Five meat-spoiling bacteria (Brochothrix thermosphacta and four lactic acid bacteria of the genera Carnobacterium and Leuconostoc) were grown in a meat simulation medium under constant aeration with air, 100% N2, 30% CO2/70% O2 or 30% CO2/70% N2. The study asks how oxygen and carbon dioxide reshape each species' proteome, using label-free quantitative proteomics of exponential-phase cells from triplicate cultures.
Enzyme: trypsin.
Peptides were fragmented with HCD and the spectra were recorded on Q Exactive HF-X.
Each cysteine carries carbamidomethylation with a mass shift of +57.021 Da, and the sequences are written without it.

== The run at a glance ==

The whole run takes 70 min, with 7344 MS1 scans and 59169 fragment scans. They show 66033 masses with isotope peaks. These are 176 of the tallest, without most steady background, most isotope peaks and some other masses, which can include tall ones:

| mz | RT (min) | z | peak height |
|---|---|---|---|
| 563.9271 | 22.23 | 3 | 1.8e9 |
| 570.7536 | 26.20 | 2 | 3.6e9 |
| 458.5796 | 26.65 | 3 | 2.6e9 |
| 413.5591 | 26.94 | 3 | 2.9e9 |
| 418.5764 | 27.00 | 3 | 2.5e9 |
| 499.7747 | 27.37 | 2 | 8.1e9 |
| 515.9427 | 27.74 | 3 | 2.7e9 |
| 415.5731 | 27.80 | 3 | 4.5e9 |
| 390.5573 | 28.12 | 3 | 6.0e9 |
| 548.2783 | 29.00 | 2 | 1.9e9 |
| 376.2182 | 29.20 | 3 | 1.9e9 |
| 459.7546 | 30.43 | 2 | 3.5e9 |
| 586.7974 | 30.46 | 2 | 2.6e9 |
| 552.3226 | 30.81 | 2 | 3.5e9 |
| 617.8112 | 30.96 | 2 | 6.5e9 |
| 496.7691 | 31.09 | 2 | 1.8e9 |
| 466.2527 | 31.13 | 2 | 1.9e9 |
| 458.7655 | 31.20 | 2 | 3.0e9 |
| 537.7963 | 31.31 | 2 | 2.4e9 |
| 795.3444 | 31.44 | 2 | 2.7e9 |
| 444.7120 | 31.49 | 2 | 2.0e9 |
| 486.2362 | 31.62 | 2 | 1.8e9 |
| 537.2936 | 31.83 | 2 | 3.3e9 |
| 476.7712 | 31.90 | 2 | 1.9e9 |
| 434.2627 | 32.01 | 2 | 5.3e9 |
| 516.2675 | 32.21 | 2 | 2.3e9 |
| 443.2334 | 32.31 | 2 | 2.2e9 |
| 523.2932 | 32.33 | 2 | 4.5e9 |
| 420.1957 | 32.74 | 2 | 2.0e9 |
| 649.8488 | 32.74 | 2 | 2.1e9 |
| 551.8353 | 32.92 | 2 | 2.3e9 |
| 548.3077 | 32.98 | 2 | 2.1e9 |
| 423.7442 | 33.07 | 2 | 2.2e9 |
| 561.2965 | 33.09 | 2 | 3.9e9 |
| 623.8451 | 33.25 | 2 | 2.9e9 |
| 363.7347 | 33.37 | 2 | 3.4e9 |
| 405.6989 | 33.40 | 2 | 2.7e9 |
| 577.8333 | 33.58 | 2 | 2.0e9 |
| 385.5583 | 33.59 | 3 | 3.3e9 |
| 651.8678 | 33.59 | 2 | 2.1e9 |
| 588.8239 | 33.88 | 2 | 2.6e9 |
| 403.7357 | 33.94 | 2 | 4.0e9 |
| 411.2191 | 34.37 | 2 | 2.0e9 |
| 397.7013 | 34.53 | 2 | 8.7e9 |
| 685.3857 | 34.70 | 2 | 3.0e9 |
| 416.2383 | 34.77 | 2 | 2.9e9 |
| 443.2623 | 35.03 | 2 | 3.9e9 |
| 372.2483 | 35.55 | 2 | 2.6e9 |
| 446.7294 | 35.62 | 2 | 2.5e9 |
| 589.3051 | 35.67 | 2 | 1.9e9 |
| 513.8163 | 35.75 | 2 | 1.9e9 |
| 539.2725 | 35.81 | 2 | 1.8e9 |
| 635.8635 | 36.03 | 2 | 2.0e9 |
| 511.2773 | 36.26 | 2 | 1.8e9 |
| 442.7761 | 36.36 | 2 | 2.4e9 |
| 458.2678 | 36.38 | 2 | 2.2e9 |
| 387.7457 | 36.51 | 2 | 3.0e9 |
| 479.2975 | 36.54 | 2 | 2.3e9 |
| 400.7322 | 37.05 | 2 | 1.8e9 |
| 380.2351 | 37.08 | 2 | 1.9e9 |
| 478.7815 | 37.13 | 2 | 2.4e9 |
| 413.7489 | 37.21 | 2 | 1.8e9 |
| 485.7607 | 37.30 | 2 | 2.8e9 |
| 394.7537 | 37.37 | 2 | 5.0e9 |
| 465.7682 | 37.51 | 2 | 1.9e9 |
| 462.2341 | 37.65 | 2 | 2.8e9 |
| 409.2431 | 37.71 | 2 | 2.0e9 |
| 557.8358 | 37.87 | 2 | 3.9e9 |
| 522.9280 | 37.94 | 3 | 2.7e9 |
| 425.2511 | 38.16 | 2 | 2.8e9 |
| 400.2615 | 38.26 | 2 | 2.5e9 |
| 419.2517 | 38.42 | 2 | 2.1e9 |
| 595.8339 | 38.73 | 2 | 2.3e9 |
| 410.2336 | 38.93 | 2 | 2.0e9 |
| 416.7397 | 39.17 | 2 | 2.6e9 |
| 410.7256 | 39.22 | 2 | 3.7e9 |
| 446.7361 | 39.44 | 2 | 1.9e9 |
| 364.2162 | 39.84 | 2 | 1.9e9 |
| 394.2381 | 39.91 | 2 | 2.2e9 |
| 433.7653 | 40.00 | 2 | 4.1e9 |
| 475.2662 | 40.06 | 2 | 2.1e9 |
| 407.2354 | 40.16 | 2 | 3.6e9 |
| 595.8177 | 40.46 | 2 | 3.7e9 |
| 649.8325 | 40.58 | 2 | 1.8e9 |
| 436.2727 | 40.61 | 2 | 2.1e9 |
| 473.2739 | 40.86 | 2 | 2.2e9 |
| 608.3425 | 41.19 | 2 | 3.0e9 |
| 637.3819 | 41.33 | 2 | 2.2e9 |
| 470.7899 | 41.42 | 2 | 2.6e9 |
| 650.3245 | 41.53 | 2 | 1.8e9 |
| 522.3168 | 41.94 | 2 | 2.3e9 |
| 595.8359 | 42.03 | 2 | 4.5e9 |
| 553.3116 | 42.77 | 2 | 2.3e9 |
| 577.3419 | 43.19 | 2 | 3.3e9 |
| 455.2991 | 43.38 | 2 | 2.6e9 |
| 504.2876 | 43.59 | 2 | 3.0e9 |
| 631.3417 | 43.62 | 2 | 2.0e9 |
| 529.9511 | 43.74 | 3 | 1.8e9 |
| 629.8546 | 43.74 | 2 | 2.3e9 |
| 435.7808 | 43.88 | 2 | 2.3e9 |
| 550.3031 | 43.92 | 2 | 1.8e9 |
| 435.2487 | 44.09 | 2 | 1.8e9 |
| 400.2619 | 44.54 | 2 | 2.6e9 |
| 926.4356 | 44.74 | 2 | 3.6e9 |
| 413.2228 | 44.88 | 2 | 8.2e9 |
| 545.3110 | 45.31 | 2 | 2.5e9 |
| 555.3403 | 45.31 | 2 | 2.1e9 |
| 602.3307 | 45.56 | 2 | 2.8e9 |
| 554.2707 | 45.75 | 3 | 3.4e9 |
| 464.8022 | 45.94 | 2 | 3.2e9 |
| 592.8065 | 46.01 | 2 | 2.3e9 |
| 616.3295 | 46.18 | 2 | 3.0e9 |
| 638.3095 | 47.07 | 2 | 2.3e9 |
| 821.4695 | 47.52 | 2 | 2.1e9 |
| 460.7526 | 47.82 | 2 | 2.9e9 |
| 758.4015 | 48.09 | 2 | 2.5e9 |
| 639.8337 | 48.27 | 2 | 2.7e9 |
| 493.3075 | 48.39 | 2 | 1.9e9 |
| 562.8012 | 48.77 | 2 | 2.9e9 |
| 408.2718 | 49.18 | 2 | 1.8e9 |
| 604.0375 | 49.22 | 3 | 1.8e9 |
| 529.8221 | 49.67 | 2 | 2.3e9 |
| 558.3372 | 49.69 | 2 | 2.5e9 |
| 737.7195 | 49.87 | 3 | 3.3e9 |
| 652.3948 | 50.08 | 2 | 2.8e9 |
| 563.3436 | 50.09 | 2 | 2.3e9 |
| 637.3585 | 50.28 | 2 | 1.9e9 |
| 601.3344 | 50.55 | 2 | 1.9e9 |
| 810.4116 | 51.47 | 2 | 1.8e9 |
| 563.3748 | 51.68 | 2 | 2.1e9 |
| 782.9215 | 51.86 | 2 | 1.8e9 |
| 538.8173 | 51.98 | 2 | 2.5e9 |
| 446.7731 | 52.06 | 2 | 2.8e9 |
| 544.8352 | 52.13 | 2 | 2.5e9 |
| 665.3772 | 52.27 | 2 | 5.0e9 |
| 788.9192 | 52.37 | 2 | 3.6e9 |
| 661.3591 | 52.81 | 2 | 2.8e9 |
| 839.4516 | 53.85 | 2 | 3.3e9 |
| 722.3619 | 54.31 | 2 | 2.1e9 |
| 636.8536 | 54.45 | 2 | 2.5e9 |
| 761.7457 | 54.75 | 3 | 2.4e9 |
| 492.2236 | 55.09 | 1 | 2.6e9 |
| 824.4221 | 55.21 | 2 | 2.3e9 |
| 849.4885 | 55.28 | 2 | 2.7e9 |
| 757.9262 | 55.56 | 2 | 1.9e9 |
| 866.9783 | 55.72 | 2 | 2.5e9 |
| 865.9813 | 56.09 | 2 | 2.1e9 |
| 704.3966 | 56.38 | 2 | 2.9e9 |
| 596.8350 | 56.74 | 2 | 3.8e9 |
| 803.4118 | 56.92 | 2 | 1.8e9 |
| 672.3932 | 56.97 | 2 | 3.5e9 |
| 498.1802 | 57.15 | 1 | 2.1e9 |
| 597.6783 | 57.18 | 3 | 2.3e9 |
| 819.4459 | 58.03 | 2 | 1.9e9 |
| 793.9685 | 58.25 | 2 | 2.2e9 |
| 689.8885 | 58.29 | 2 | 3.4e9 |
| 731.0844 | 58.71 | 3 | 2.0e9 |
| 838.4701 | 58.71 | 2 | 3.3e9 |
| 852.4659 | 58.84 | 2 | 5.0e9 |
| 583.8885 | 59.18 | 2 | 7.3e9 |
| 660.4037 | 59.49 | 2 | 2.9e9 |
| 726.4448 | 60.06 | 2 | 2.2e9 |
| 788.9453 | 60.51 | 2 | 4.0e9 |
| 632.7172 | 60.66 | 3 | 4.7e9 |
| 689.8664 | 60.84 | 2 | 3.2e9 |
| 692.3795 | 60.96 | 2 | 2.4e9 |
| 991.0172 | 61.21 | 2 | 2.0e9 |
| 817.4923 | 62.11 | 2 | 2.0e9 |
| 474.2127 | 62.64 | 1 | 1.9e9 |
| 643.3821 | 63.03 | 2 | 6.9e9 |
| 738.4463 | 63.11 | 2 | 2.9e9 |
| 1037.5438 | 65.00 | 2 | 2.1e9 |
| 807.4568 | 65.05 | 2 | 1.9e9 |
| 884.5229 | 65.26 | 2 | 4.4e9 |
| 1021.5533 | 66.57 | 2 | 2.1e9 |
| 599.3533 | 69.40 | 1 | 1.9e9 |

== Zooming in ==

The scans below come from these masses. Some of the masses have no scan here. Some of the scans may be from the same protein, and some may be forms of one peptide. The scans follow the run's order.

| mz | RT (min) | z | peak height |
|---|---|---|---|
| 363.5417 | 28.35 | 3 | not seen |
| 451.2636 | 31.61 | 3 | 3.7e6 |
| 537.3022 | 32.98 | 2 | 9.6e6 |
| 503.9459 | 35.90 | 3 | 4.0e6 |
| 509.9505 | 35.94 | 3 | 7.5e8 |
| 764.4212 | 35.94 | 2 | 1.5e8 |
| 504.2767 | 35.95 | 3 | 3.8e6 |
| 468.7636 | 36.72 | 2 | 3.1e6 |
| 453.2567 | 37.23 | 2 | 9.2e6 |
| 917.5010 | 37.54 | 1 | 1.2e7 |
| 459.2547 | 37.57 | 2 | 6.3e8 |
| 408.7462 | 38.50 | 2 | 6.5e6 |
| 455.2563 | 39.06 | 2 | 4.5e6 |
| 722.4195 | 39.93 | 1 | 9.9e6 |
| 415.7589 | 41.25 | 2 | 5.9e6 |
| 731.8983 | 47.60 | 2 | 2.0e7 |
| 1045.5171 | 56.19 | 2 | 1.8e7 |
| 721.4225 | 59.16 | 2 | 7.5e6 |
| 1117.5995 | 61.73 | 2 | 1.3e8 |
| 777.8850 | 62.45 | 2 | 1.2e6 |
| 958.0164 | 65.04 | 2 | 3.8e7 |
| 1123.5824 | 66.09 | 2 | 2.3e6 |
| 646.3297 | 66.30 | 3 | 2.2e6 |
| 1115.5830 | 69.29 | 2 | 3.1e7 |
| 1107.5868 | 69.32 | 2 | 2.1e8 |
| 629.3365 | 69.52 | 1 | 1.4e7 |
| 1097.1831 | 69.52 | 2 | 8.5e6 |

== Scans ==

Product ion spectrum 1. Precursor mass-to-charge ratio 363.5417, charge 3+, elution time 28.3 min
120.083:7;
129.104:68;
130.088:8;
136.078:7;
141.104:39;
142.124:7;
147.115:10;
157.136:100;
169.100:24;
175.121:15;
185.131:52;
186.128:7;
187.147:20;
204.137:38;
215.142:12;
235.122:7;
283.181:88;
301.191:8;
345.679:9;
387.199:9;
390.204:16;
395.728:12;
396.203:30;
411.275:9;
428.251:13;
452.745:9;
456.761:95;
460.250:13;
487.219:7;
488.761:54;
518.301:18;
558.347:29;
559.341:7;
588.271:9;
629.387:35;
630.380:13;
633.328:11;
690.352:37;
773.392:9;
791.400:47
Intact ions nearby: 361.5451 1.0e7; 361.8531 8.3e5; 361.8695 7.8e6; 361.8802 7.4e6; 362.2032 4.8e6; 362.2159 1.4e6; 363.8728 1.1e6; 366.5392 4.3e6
Best hit: QQTETIAGIK, strong, 90%
Labelled peaks: 130.088: y(1)-NH3, 147.115: y(1), 487.219: b(4), 588.271: b(5)

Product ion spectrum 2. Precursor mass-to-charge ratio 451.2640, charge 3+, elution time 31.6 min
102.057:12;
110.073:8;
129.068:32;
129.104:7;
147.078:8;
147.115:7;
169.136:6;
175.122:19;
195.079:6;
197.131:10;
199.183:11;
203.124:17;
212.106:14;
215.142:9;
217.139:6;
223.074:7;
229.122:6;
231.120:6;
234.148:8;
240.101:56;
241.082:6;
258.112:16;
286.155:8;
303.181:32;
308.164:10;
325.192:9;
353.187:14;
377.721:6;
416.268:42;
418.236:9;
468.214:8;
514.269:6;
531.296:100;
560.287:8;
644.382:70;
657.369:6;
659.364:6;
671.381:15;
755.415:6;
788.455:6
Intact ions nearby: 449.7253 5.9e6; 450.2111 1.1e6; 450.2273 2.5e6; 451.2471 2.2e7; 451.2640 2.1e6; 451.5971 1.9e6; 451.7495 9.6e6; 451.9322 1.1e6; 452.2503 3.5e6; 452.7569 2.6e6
Best hit: IIAEHSASPVISK, strong, 90%
Labelled peaks: 110.073: imm. H, 147.115: y(1), 199.183: a(2), 215.142: y(4)-NH3 2+, 234.148: y(2), 788.455: y(8)

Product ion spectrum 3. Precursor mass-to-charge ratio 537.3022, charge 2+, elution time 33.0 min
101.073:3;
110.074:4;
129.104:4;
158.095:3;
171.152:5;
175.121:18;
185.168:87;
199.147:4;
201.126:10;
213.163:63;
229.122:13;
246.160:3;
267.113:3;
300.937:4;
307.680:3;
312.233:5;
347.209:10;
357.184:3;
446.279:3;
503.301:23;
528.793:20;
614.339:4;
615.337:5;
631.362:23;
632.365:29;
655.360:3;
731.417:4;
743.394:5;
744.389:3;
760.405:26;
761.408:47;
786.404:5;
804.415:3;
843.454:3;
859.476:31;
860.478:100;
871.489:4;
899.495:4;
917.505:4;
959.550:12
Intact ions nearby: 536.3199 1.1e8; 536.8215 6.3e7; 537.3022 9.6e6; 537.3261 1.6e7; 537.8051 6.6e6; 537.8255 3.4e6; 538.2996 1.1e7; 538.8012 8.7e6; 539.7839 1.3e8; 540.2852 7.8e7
Best hit: RIGEGAAMLR, strong, 90%
Labelled peaks: 158.095: y(1)-NH3, 175.121: y(1), 528.793: precursor-NH3 2+, 655.360: b(7), 786.404: b(8), 804.415: y(8), 871.489: a(9), 899.495: b(9), 917.505: y(9)
Probable second peptide in the scan: IVVEQGVTAR/2 at m/z 536.32, with 213.163: b(2), 246.160: y(2), 312.233: b(3), 347.209: y(3), 446.279: y(4), 503.301: y(5), 631.362: y(6), 760.405: y(7), 859.476: y(8)

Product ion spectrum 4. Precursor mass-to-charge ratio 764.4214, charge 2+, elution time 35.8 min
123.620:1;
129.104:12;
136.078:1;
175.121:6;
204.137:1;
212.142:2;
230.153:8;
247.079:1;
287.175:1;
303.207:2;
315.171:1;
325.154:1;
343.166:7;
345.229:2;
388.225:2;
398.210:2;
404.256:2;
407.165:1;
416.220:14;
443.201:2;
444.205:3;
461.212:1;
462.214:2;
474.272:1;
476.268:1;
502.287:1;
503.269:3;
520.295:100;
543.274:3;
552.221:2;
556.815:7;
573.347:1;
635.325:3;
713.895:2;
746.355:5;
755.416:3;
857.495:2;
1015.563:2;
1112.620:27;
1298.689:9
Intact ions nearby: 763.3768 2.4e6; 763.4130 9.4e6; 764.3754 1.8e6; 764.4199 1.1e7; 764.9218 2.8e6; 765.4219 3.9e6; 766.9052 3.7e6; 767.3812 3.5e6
Best hit: TKGEPGTGNIVEAVR, very strong, 99%
Labelled peaks: 175.121: y(1), 212.142: b(2)-H2O, 230.153: b(2), 287.175: b(3), 315.171: internal KGE, 345.229: y(3), 388.225: a(4), 398.210: b(4)-H2O, 416.220: b(4), 474.272: y(4), 556.815: y(11) 2+, 573.347: y(5), 713.895: y(14) 2+, 755.416: precursor-H2O 2+, 857.495: y(8), 1015.563: y(10), 1112.620: y(11), 1298.689: y(13)

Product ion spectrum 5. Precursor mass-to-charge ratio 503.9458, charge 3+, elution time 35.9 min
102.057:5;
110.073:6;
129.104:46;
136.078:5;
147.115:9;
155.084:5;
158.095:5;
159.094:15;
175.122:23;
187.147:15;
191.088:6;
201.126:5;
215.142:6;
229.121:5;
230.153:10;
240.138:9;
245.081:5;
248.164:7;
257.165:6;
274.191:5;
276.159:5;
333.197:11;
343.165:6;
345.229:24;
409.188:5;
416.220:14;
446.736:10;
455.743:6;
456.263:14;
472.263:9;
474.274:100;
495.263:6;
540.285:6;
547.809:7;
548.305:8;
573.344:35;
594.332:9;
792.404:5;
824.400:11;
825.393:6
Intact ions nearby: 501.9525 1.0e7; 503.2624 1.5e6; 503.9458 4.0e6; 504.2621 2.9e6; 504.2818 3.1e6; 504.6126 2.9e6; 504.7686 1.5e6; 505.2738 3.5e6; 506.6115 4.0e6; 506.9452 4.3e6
Relative to scan 4, the neutral mass is about 18.01 Da lighter. Shared peaks include scan 4's b(2), b(4), y(1), y(3), y(4) and y(5). Moved by the same mass, divided by the ion's charge: that scan's y(11) 2+ to 547.809.
Best hit: TKGEPGT(-h2o)GNIVEAVR, moderate, 80%
Labelled peaks: 102.057: imm. E, 155.084: internal PG, 158.095: y(1)-NH3, 175.122: y(1), 201.126: internal VE-CO, 229.121: internal VE, 230.153: b(2), 257.165: y(2)-NH3, 274.191: y(2), 345.229: y(3), 409.188: internal PGT(-h2o)GN, 416.220: b(4), 456.263: y(4)-H2O, 474.274: y(4), 495.263: b(5)-H2O, 547.809: y(11) 2+, 573.344: y(5), 824.400: b(9)

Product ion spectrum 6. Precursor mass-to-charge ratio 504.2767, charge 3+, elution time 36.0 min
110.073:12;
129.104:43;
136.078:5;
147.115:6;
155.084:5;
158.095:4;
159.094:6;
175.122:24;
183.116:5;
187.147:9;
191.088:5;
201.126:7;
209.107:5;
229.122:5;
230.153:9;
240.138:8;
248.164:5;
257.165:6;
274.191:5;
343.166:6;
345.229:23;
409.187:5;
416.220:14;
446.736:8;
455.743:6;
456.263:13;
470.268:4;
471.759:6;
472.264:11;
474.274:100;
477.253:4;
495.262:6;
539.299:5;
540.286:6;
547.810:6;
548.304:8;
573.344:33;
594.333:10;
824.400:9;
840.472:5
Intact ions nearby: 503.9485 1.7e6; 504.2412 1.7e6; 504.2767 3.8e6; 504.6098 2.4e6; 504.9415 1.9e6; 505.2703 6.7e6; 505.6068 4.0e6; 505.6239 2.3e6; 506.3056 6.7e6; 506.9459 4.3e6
Relative to scan 4, this peptide measures about 17.02 Da lighter. Shared peaks include that scan's b(2), b(4), y(1), y(3), y(4) and y(5). Moved by the same mass, divided by the ion's charge: scan 4's y(8) to 840.472, y(11) 2+ to 548.304.
Best hit: TKGEPGTGN(-nh3)IVEAVR, moderate, 65%
Labelled peaks: 155.084: internal PG, 158.095: y(1)-NH3, 175.122: y(1), 201.126: internal VE-CO, 229.122: internal VE, 230.153: b(2), 257.165: y(2)-NH3, 274.191: y(2), 345.229: y(3), 416.220: b(4), 456.263: y(4)-H2O, 474.274: y(4), 495.262: b(5)-H2O, 539.299: y(11)-H2O 2+, 548.304: y(11) 2+, 573.344: y(5), 840.472: y(8)

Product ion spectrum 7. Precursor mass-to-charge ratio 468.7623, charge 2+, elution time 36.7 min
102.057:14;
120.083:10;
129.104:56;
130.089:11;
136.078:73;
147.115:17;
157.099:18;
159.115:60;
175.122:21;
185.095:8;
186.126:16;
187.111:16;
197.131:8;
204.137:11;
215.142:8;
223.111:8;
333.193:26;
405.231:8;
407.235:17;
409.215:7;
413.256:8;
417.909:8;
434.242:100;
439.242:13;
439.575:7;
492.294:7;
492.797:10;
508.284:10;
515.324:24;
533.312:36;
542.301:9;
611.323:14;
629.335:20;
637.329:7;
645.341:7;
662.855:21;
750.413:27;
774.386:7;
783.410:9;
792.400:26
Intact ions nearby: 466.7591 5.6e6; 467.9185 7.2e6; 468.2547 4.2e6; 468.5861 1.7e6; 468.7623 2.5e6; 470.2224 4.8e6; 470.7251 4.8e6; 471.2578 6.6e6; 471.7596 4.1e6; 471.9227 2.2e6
Best hit: SVLETPYK, very strong, 99%
Labelled peaks: 102.057: imm. E, 129.104: y(1)-H2O, 130.089: y(1)-NH3, 136.078: imm. Y, 147.115: y(1), 159.115: a(2), 187.111: b(2), 407.235: y(3), 508.284: y(4), 637.329: y(5), 750.413: y(6)

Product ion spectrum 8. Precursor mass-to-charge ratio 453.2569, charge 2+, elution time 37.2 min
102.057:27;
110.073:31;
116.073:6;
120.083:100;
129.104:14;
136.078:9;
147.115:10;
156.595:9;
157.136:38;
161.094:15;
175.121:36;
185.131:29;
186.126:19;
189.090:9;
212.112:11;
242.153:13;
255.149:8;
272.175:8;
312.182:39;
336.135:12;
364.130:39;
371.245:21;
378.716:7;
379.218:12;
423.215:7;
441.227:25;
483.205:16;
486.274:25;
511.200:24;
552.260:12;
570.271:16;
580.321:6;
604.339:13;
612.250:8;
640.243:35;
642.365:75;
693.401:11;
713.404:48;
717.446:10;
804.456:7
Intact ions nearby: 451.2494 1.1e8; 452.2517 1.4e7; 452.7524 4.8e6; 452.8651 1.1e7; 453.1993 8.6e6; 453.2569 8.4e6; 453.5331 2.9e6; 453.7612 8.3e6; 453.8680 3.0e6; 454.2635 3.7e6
Best hit: TSIQDLTK, strong, 90%
Labelled peaks: 147.115: y(1), 161.094: a(2), 189.090: b(2), 604.339: y(5), 804.456: y(7)

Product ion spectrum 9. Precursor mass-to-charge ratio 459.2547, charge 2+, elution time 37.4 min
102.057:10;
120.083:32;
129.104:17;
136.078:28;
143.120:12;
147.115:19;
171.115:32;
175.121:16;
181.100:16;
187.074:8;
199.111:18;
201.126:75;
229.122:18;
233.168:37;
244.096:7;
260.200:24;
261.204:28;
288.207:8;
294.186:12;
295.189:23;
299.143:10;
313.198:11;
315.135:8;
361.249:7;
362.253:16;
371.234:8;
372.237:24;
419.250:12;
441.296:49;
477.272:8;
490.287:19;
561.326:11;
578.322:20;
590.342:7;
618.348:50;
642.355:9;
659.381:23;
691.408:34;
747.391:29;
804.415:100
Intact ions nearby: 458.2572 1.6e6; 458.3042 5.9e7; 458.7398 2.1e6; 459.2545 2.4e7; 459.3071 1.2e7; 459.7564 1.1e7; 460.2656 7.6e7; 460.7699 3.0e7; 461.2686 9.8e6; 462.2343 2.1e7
Best hit: IGEGAAMLR, very strong, 99%
Labelled peaks: 102.057: imm. E, 143.120: a(2), 171.115: b(2), 175.121: y(1), 244.096: internal GEG, 288.207: y(2), 315.135: internal GEGA, 419.250: y(3), 490.287: y(4), 561.326: y(5), 618.348: y(6), 747.391: y(7), 804.415: y(8)

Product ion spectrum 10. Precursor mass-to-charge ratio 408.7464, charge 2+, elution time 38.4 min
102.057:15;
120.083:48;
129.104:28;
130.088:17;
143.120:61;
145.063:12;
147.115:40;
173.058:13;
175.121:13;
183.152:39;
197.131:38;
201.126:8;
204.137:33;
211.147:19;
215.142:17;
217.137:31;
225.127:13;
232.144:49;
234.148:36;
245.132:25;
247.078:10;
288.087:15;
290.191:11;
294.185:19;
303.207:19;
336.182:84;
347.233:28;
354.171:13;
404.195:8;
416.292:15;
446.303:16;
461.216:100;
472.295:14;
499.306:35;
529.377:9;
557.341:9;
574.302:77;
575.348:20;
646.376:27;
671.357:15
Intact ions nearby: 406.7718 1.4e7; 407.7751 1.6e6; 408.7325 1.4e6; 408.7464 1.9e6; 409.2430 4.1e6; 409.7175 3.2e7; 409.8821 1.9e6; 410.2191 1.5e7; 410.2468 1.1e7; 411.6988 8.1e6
Best hit: unassigned

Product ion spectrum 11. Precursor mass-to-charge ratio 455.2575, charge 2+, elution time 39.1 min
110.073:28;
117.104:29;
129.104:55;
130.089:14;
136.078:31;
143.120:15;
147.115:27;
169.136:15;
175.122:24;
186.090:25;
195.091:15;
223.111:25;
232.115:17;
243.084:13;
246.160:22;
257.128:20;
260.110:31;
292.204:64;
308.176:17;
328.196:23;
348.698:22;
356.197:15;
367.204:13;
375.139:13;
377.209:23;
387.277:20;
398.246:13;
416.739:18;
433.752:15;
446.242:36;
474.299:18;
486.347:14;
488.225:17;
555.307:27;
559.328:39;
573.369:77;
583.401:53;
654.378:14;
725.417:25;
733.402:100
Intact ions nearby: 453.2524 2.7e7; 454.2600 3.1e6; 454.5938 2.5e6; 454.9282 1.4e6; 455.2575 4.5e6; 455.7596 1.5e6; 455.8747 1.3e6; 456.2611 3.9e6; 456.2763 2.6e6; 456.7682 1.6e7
Best hit: (carb)-IGHIAEAR, moderate, 80%
Labelled peaks: 110.073: imm. H, 129.104: a(1), 175.122: y(1), 246.160: y(2), 308.176: internal GHI, 348.698: y(6) 2+, 377.209: y(7) 2+, 446.242: y(4), 559.328: y(5)

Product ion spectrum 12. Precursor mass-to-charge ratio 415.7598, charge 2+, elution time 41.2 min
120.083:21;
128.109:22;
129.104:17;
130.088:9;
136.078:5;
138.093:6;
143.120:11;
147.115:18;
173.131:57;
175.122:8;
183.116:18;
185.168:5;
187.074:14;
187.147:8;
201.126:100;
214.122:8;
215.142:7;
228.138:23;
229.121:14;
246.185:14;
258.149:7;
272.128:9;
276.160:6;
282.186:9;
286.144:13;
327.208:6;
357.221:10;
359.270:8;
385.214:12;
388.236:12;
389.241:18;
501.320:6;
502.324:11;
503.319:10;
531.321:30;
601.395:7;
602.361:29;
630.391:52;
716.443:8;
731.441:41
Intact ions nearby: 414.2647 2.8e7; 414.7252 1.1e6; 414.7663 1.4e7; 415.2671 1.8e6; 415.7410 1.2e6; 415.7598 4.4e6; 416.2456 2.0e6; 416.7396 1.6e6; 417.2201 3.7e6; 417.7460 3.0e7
Best hit: VTVGDIVK, very strong, 99%
Labelled peaks: 129.104: y(1)-H2O, 130.088: y(1)-NH3, 147.115: y(1), 173.131: a(2), 183.116: b(2)-H2O, 201.126: b(2), 229.121: internal DI, 246.185: y(2), 258.149: internal TVG, 272.128: internal VGD, 282.186: b(3)-H2O, 286.144: internal GDI, 357.221: b(4), 359.270: y(3), 385.214: internal VGDI, 531.321: y(5), 630.391: y(6), 731.441: y(7)

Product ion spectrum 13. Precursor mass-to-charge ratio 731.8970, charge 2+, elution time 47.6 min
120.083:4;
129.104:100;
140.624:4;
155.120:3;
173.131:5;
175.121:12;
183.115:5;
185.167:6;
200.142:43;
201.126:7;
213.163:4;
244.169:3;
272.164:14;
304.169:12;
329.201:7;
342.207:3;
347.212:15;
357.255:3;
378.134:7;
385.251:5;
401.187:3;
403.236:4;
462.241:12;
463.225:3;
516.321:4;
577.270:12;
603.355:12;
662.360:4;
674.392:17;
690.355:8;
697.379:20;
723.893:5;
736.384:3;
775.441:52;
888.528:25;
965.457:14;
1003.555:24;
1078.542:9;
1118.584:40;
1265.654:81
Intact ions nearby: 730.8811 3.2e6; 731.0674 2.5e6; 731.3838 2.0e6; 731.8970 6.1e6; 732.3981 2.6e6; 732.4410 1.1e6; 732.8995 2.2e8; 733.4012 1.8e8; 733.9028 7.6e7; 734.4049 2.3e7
Best hit: TVAILGGDGNNYIR, strong, 90%
Labelled peaks: 173.131: a(2), 175.121: y(1), 183.115: b(2)-H2O, 201.126: b(2), 244.169: a(3), 272.164: b(3), 357.255: a(4), 385.251: b(4), 736.384: y(6), 965.457: y(9), 1078.542: y(10)

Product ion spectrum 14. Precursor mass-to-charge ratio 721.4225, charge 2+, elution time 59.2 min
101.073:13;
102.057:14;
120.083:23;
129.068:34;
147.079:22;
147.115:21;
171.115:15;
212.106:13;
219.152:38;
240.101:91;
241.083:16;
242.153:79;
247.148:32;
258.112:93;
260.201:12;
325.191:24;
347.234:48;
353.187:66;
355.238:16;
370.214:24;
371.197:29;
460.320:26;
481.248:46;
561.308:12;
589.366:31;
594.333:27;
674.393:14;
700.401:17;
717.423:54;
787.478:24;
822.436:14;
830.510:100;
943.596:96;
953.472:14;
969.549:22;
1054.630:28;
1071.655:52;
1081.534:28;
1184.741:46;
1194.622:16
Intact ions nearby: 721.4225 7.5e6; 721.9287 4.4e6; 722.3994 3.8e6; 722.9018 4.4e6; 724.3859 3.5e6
Best hit: EQLQLLQELSLK, strong, 90%
Labelled peaks: 101.073: imm. Q, 102.057: a(1), 147.115: y(1), 240.101: b(2)-H2O, 241.083: b(2)-NH3, 242.153: internal QL, 258.112: b(2), 260.201: y(2), 347.234: y(3), 353.187: b(3)-H2O, 355.238: internal LQL, 370.214: internal QLQ, 371.197: b(3), 460.320: y(4), 481.248: b(4)-H2O, 589.366: y(5), 594.333: b(5)-H2O, 700.401: y(6)-NH3, 717.423: y(6), 830.510: y(7), 943.596: y(8), 1054.630: y(9)-NH3, 1071.655: y(9), 1184.741: y(10)

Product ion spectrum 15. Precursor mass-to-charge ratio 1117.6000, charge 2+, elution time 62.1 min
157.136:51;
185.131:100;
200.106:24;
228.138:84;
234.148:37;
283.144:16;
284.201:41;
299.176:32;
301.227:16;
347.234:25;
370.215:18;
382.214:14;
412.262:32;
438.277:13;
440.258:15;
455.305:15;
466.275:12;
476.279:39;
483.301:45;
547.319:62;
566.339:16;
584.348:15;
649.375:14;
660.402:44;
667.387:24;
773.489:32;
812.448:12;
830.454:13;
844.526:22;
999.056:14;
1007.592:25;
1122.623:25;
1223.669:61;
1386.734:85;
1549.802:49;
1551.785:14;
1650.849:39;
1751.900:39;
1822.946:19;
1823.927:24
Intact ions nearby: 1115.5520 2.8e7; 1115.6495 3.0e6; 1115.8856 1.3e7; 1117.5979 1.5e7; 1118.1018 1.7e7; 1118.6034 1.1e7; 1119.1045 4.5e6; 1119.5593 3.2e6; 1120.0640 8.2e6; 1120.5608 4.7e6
Best hit: AIVQATTYYTDYALLAEISK, very strong, 99%
Labelled peaks: 157.136: a(2), 185.131: b(2), 200.106: internal QA, 228.138: internal VQ, 234.148: y(2), 284.201: b(3), 299.176: internal VQA, 347.234: y(3), 412.262: b(4), 455.305: a(5), 466.275: b(5)-NH3, 476.279: y(4), 483.301: b(5), 547.319: y(5), 566.339: b(6)-H2O, 584.348: b(6), 660.402: y(6), 667.387: b(7)-H2O, 773.489: y(7), 830.454: b(8)-H2O, 844.526: y(8), 1007.592: y(9), 1122.623: y(10), 1223.669: y(11), 1386.734: y(12), 1549.802: y(13), 1650.849: y(14), 1751.900: y(15), 1822.946: y(16)

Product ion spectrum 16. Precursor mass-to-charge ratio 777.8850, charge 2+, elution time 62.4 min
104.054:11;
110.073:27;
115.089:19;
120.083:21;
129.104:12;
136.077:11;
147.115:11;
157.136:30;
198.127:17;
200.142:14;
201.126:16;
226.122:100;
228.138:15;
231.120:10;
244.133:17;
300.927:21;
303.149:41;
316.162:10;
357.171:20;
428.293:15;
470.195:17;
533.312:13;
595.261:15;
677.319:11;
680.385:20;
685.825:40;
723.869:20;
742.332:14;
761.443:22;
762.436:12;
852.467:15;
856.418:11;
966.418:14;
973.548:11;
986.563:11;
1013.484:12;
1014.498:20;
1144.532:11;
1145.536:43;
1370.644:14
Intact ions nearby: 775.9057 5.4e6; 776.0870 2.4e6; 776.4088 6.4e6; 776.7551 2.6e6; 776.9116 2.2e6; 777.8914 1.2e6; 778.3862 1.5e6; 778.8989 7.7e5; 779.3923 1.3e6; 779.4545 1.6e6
Best hit: ALPQ(deam)MSALFYEHF, moderate, 80%; or ALPQMSALFYEHF selected as M+1, very weak, 5%
The 1 Da shift has two readings: isotope or deamidation.
Labelled peaks under the best match: 104.054: imm. M, 110.073: imm. H, 120.083: imm. F, 136.077: imm. Y, 157.136: a(2), 303.149: y(2), 595.261: y(4), 685.825: y(11) 2+, 742.332: y(5), 1013.484: y(8), 1144.532: y(9)

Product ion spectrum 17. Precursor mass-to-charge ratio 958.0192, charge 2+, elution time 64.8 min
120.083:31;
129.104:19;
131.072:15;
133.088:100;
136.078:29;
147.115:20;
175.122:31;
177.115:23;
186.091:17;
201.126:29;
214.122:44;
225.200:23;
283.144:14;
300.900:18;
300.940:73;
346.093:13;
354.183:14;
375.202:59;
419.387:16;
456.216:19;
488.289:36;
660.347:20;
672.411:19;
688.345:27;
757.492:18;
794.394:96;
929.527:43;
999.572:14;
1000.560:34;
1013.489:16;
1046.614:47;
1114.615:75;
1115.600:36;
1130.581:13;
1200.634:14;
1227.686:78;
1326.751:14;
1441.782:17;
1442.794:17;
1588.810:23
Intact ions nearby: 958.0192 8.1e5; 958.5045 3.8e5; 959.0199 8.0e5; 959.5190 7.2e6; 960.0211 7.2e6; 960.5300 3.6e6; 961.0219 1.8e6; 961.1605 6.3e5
Best hit: GGVIM(ox)DVINAEQAIIAER, very strong, 99%
Labelled peaks: 175.122: y(1), 214.122: b(3), 375.202: y(3), 488.289: y(4), 660.347: a(7), 672.411: y(6), 688.345: b(7), 929.527: y(8), 1000.560: y(9), 1114.615: y(10), 1227.686: y(11), 1326.751: y(12), 1441.782: y(13), 1442.794: y(13) isotope, 1588.810: y(14)

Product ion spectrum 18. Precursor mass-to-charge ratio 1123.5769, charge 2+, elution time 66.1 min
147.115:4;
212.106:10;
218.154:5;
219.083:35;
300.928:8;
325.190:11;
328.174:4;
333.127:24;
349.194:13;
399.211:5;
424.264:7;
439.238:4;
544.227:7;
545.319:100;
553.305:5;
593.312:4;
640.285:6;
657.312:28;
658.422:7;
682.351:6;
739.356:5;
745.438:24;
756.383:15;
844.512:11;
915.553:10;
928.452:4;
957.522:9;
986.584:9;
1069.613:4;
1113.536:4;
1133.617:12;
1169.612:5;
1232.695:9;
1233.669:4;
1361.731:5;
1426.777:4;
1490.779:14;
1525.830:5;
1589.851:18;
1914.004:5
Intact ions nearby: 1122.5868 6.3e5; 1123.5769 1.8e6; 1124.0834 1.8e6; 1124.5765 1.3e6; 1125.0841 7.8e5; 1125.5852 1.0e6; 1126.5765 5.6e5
Best hit: M(ox)ANPNIVEEVM(ox)AAVSIPVMAK, very strong, 99%
Labelled peaks: 147.115: y(1), 212.106: internal NP, 218.154: y(2), 219.083: b(2), 325.190: internal PNI, 328.174: internal PVM, 333.127: b(3), 349.194: y(3), 399.211: internal PVMA, 424.264: internal PNIV, 439.238: internal NPNI, 544.227: b(5), 545.319: y(5), 553.305: internal PNIVE, 593.312: b(6)-CH4SO, 640.285: b(6)-NH3, 657.312: b(6), 682.351: internal PNIVEE, 739.356: b(7)-NH3, 745.438: y(7), 756.383: b(7), 844.512: y(8), 915.553: y(9), 957.522: y(18) 2+, 986.584: y(10), 1113.536: b(10), 1133.617: y(11), 1232.695: y(12), 1361.731: y(13), 1426.777: y(14)-CH4SO, 1490.779: y(14), 1589.851: y(15)

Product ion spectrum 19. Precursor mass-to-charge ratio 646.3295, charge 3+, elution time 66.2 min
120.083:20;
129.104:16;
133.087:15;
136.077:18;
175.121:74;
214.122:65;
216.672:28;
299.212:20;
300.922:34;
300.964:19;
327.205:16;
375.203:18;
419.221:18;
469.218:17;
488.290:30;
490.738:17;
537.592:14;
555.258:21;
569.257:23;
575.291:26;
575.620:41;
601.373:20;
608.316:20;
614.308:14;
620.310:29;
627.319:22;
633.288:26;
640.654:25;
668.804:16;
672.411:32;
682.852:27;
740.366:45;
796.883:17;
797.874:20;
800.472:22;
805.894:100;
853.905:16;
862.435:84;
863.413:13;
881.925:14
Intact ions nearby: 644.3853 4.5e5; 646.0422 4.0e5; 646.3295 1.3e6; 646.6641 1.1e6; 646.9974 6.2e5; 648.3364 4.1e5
Relative to scan 17, this peptide measures about 21.94 Da heavier. Recurring here: that scan's b(3), y(1), y(3), y(4) and y(6).
Best hit: GGVIMDVINAEQAIIAER + a calcium ion in place of two protons (+37.947 Da) (site open), strong, 90%
Labelled peaks: 175.121: y(1), 214.122: b(3), 299.212: a(4), 327.205: b(4), 375.203: y(3), 488.290: y(4), 555.258: b(6)-H2O, 575.291: y(15) 3+, 575.620: y(15) 3+ isotope, 601.373: y(5), 608.316: y(16) 3+, 627.319: y(17) 3+, 640.654: precursor-NH3 3+, 672.411: y(6), 682.852: y(12) 2+, 740.366: y(13) 2+, 796.883: y(14)-H2O 2+, 800.472: y(7), 805.894: y(14) 2+, 853.905: y(15)-NH3 2+, 862.435: y(15) 2+

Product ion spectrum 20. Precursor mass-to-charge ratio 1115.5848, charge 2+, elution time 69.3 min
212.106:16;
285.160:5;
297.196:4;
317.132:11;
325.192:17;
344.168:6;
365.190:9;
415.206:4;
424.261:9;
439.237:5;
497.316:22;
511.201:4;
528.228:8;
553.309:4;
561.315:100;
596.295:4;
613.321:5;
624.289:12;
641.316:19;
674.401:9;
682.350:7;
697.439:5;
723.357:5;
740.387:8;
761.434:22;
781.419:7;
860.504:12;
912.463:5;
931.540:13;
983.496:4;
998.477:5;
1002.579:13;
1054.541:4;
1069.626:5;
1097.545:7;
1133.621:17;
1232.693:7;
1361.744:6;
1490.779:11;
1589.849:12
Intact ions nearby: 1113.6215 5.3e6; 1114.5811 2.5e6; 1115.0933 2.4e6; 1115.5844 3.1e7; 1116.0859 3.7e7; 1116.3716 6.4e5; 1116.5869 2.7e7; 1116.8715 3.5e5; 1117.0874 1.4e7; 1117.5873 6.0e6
Relative to scan 18, this peptide measures about 15.98 Da lighter. Recurring here: scan 18's y(11), y(12), y(13), y(14) and y(15). Shifted by that mass: scan 18's b(6) to 641.316, b(7) to 740.387, b(10) to 1097.545.
Best hit: MANPNIVEEVMAAVSIPVM(ox)AK, very strong, 99%
Labelled peaks: 212.106: internal NP, 317.132: b(3), 325.192: internal PNI, 344.168: internal PVM(ox), 365.190: y(3), 415.206: internal PVM(ox)A, 424.261: internal PNIV, 439.237: internal NPNI, 497.316: y(5)-CH4SO, 511.201: b(5)-NH3, 528.228: b(5), 553.309: internal PNIVE, 561.315: y(5), 613.321: a(6), 624.289: b(6)-NH3, 641.316: b(6), 674.401: y(6), 682.350: internal PNIVEE, 697.439: y(7)-CH4SO, 723.357: b(7)-NH3, 740.387: b(7), 761.434: y(7), 860.504: y(8), 931.540: y(9), 998.477: b(9), 1002.579: y(10), 1069.626: y(11)-CH4SO, 1097.545: b(10), 1133.621: y(11), 1232.693: y(12), 1361.744: y(13), 1490.779: y(14), 1589.849: y(15)

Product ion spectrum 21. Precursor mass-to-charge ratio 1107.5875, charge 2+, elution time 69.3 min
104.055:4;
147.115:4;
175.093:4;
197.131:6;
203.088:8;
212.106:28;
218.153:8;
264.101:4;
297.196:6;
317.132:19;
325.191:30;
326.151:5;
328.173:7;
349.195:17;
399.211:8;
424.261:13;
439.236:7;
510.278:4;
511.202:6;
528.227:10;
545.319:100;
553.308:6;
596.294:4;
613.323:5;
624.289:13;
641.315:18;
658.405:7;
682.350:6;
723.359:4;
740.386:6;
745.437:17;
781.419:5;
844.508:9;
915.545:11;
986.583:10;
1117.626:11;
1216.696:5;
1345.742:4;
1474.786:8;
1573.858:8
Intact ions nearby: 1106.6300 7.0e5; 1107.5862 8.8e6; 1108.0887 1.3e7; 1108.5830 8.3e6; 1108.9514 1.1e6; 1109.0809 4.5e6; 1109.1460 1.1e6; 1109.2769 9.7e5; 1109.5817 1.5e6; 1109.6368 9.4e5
Against scan 20, this peptide measures about 15.99 Da lighter. Recurring here: scan 20's b(3), b(5), b(6) and b(7). Shifted by that mass: that scan's y(3) to 349.195, y(5) to 545.319, y(6) to 658.405, y(7) to 745.437, y(8) to 844.508.
Best hit: MANPNIVEEVMAAVSIPVMAK, very strong, 99%
Labelled peaks: 104.055: imm. M, 147.115: y(1), 175.093: a(2), 197.131: internal PV, 203.088: b(2), 212.106: internal NP, 218.153: y(2), 317.132: b(3), 325.191: internal PNI, 326.151: internal NPN, 328.173: internal PVM, 349.195: y(3), 399.211: internal PVMA, 424.261: internal PNIV, 439.236: internal NPNI, 511.202: b(5)-NH3, 528.227: b(5), 545.319: y(5), 553.308: internal PNIVE, 613.323: a(6), 624.289: b(6)-NH3, 641.315: b(6), 658.405: y(6), 682.350: internal PNIVEE, 723.359: b(7)-NH3, 740.386: b(7), 745.437: y(7), 844.508: y(8), 915.545: y(9), 986.583: y(10), 1117.626: y(11), 1216.696: y(12), 1345.742: y(13), 1474.786: y(14), 1573.858: y(15)

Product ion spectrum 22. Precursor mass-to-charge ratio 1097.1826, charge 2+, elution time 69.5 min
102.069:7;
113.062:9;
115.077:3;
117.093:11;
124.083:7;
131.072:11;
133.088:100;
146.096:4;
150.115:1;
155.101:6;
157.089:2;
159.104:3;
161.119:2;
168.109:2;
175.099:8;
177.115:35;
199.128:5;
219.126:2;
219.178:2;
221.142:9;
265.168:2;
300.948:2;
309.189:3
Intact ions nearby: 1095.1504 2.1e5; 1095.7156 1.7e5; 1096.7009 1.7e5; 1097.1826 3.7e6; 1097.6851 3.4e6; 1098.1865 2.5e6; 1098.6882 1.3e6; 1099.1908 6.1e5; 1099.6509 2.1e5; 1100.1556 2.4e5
Best hit: no reliable match

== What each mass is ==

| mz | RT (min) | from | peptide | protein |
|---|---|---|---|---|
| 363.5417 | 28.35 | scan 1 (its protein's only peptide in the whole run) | QQTETIAGIK | mfd (rests on one peptide) |
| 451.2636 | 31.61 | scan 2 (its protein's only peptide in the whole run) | IIAEHSASPVISK | MacB-like periplasmic core domain-containing protein (A0A2X0QJ38) (rests on one peptide) |
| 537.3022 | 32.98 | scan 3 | RIGEGAAMLR | pdxS |
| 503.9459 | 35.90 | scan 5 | TKGEPGT(-h2o)GNIVEAVR (uncertain) | pdxS, if the peptide is right |
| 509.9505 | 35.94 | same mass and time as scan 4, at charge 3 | TKGEPGTGNIVEAVR | pdxS |
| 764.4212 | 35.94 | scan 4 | TKGEPGTGNIVEAVR | pdxS |
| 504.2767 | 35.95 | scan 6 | TKGEPGTGN(-nh3)IVEAVR (uncertain) | pdxS, if the peptide is right |
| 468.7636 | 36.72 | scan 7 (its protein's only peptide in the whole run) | SVLETPYK | YihY/virulence factor BrkB family protein (A0A1D2LE96) (rests on one peptide) |
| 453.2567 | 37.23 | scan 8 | TSIQDLTK | XRE family transcriptional regulator (A0A291BXG3) |
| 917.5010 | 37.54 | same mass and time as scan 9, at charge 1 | IGEGAAMLR | pdxS |
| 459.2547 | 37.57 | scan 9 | IGEGAAMLR | pdxS |
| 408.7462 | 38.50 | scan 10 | unknown | - |
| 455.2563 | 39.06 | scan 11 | (carb)-IGHIAEAR (uncertain) | pdxS, if the peptide is right |
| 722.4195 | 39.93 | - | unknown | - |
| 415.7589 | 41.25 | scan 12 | VTVGDIVK | GTP cyclohydrolase 1 type 2 homolog (A0A2X0Q454) |
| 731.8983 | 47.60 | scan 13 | TVAILGGDGNNYIR | GTP cyclohydrolase 1 type 2 homolog (A0A2X0Q454) |
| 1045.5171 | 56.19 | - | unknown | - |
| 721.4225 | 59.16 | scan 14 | EQLQLLQELSLK | XRE family transcriptional regulator (A0A291BWE1) |
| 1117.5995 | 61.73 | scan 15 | AIVQATTYYTDYALLAEISK | pdxS |
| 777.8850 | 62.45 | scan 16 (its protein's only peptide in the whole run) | ALPQ(deam)MSALFYEHF (uncertain) | GNAT family N-acetyltransferase (A0A1D2KTP5) (rests on one peptide) |
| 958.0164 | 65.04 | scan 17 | GGVIM(ox)DVINAEQAIIAER | pdxS |
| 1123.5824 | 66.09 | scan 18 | M(ox)ANPNIVEEVM(ox)AAVSIPVMAK | pdxS |
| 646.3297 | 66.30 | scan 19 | GGVIMDVINAEQAIIAER and a calcium ion in place of two protons (+37.947 Da), position not fixed by the fragments | pdxS |
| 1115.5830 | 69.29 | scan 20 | MANPNIVEEVMAAVSIPVM(ox)AK | pdxS |
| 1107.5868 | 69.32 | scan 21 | MANPNIVEEVMAAVSIPVMAK | pdxS |
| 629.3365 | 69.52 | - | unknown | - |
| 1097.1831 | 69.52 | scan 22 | unknown | - |

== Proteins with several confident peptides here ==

- Scans 3, 4, 9, 15, 17, 18, 19, 20 and 21: 6 peptides of Pyridoxal 5'-phosphate synthase subunit PdxS (pdxS, A0A1D2KR74). These scans cover residues 20-37, 62-82, 139-163 and 251-270 of its 295 residues. Scans 5, 6 and 11 may belong here too.
- Scans 12 and 13: 2 peptides of GTP cyclohydrolase 1 type 2 homolog (BTBSAS_230030, A0A2X0Q454). These scans cover residues 2-9 and 179-192 of its 262 residues.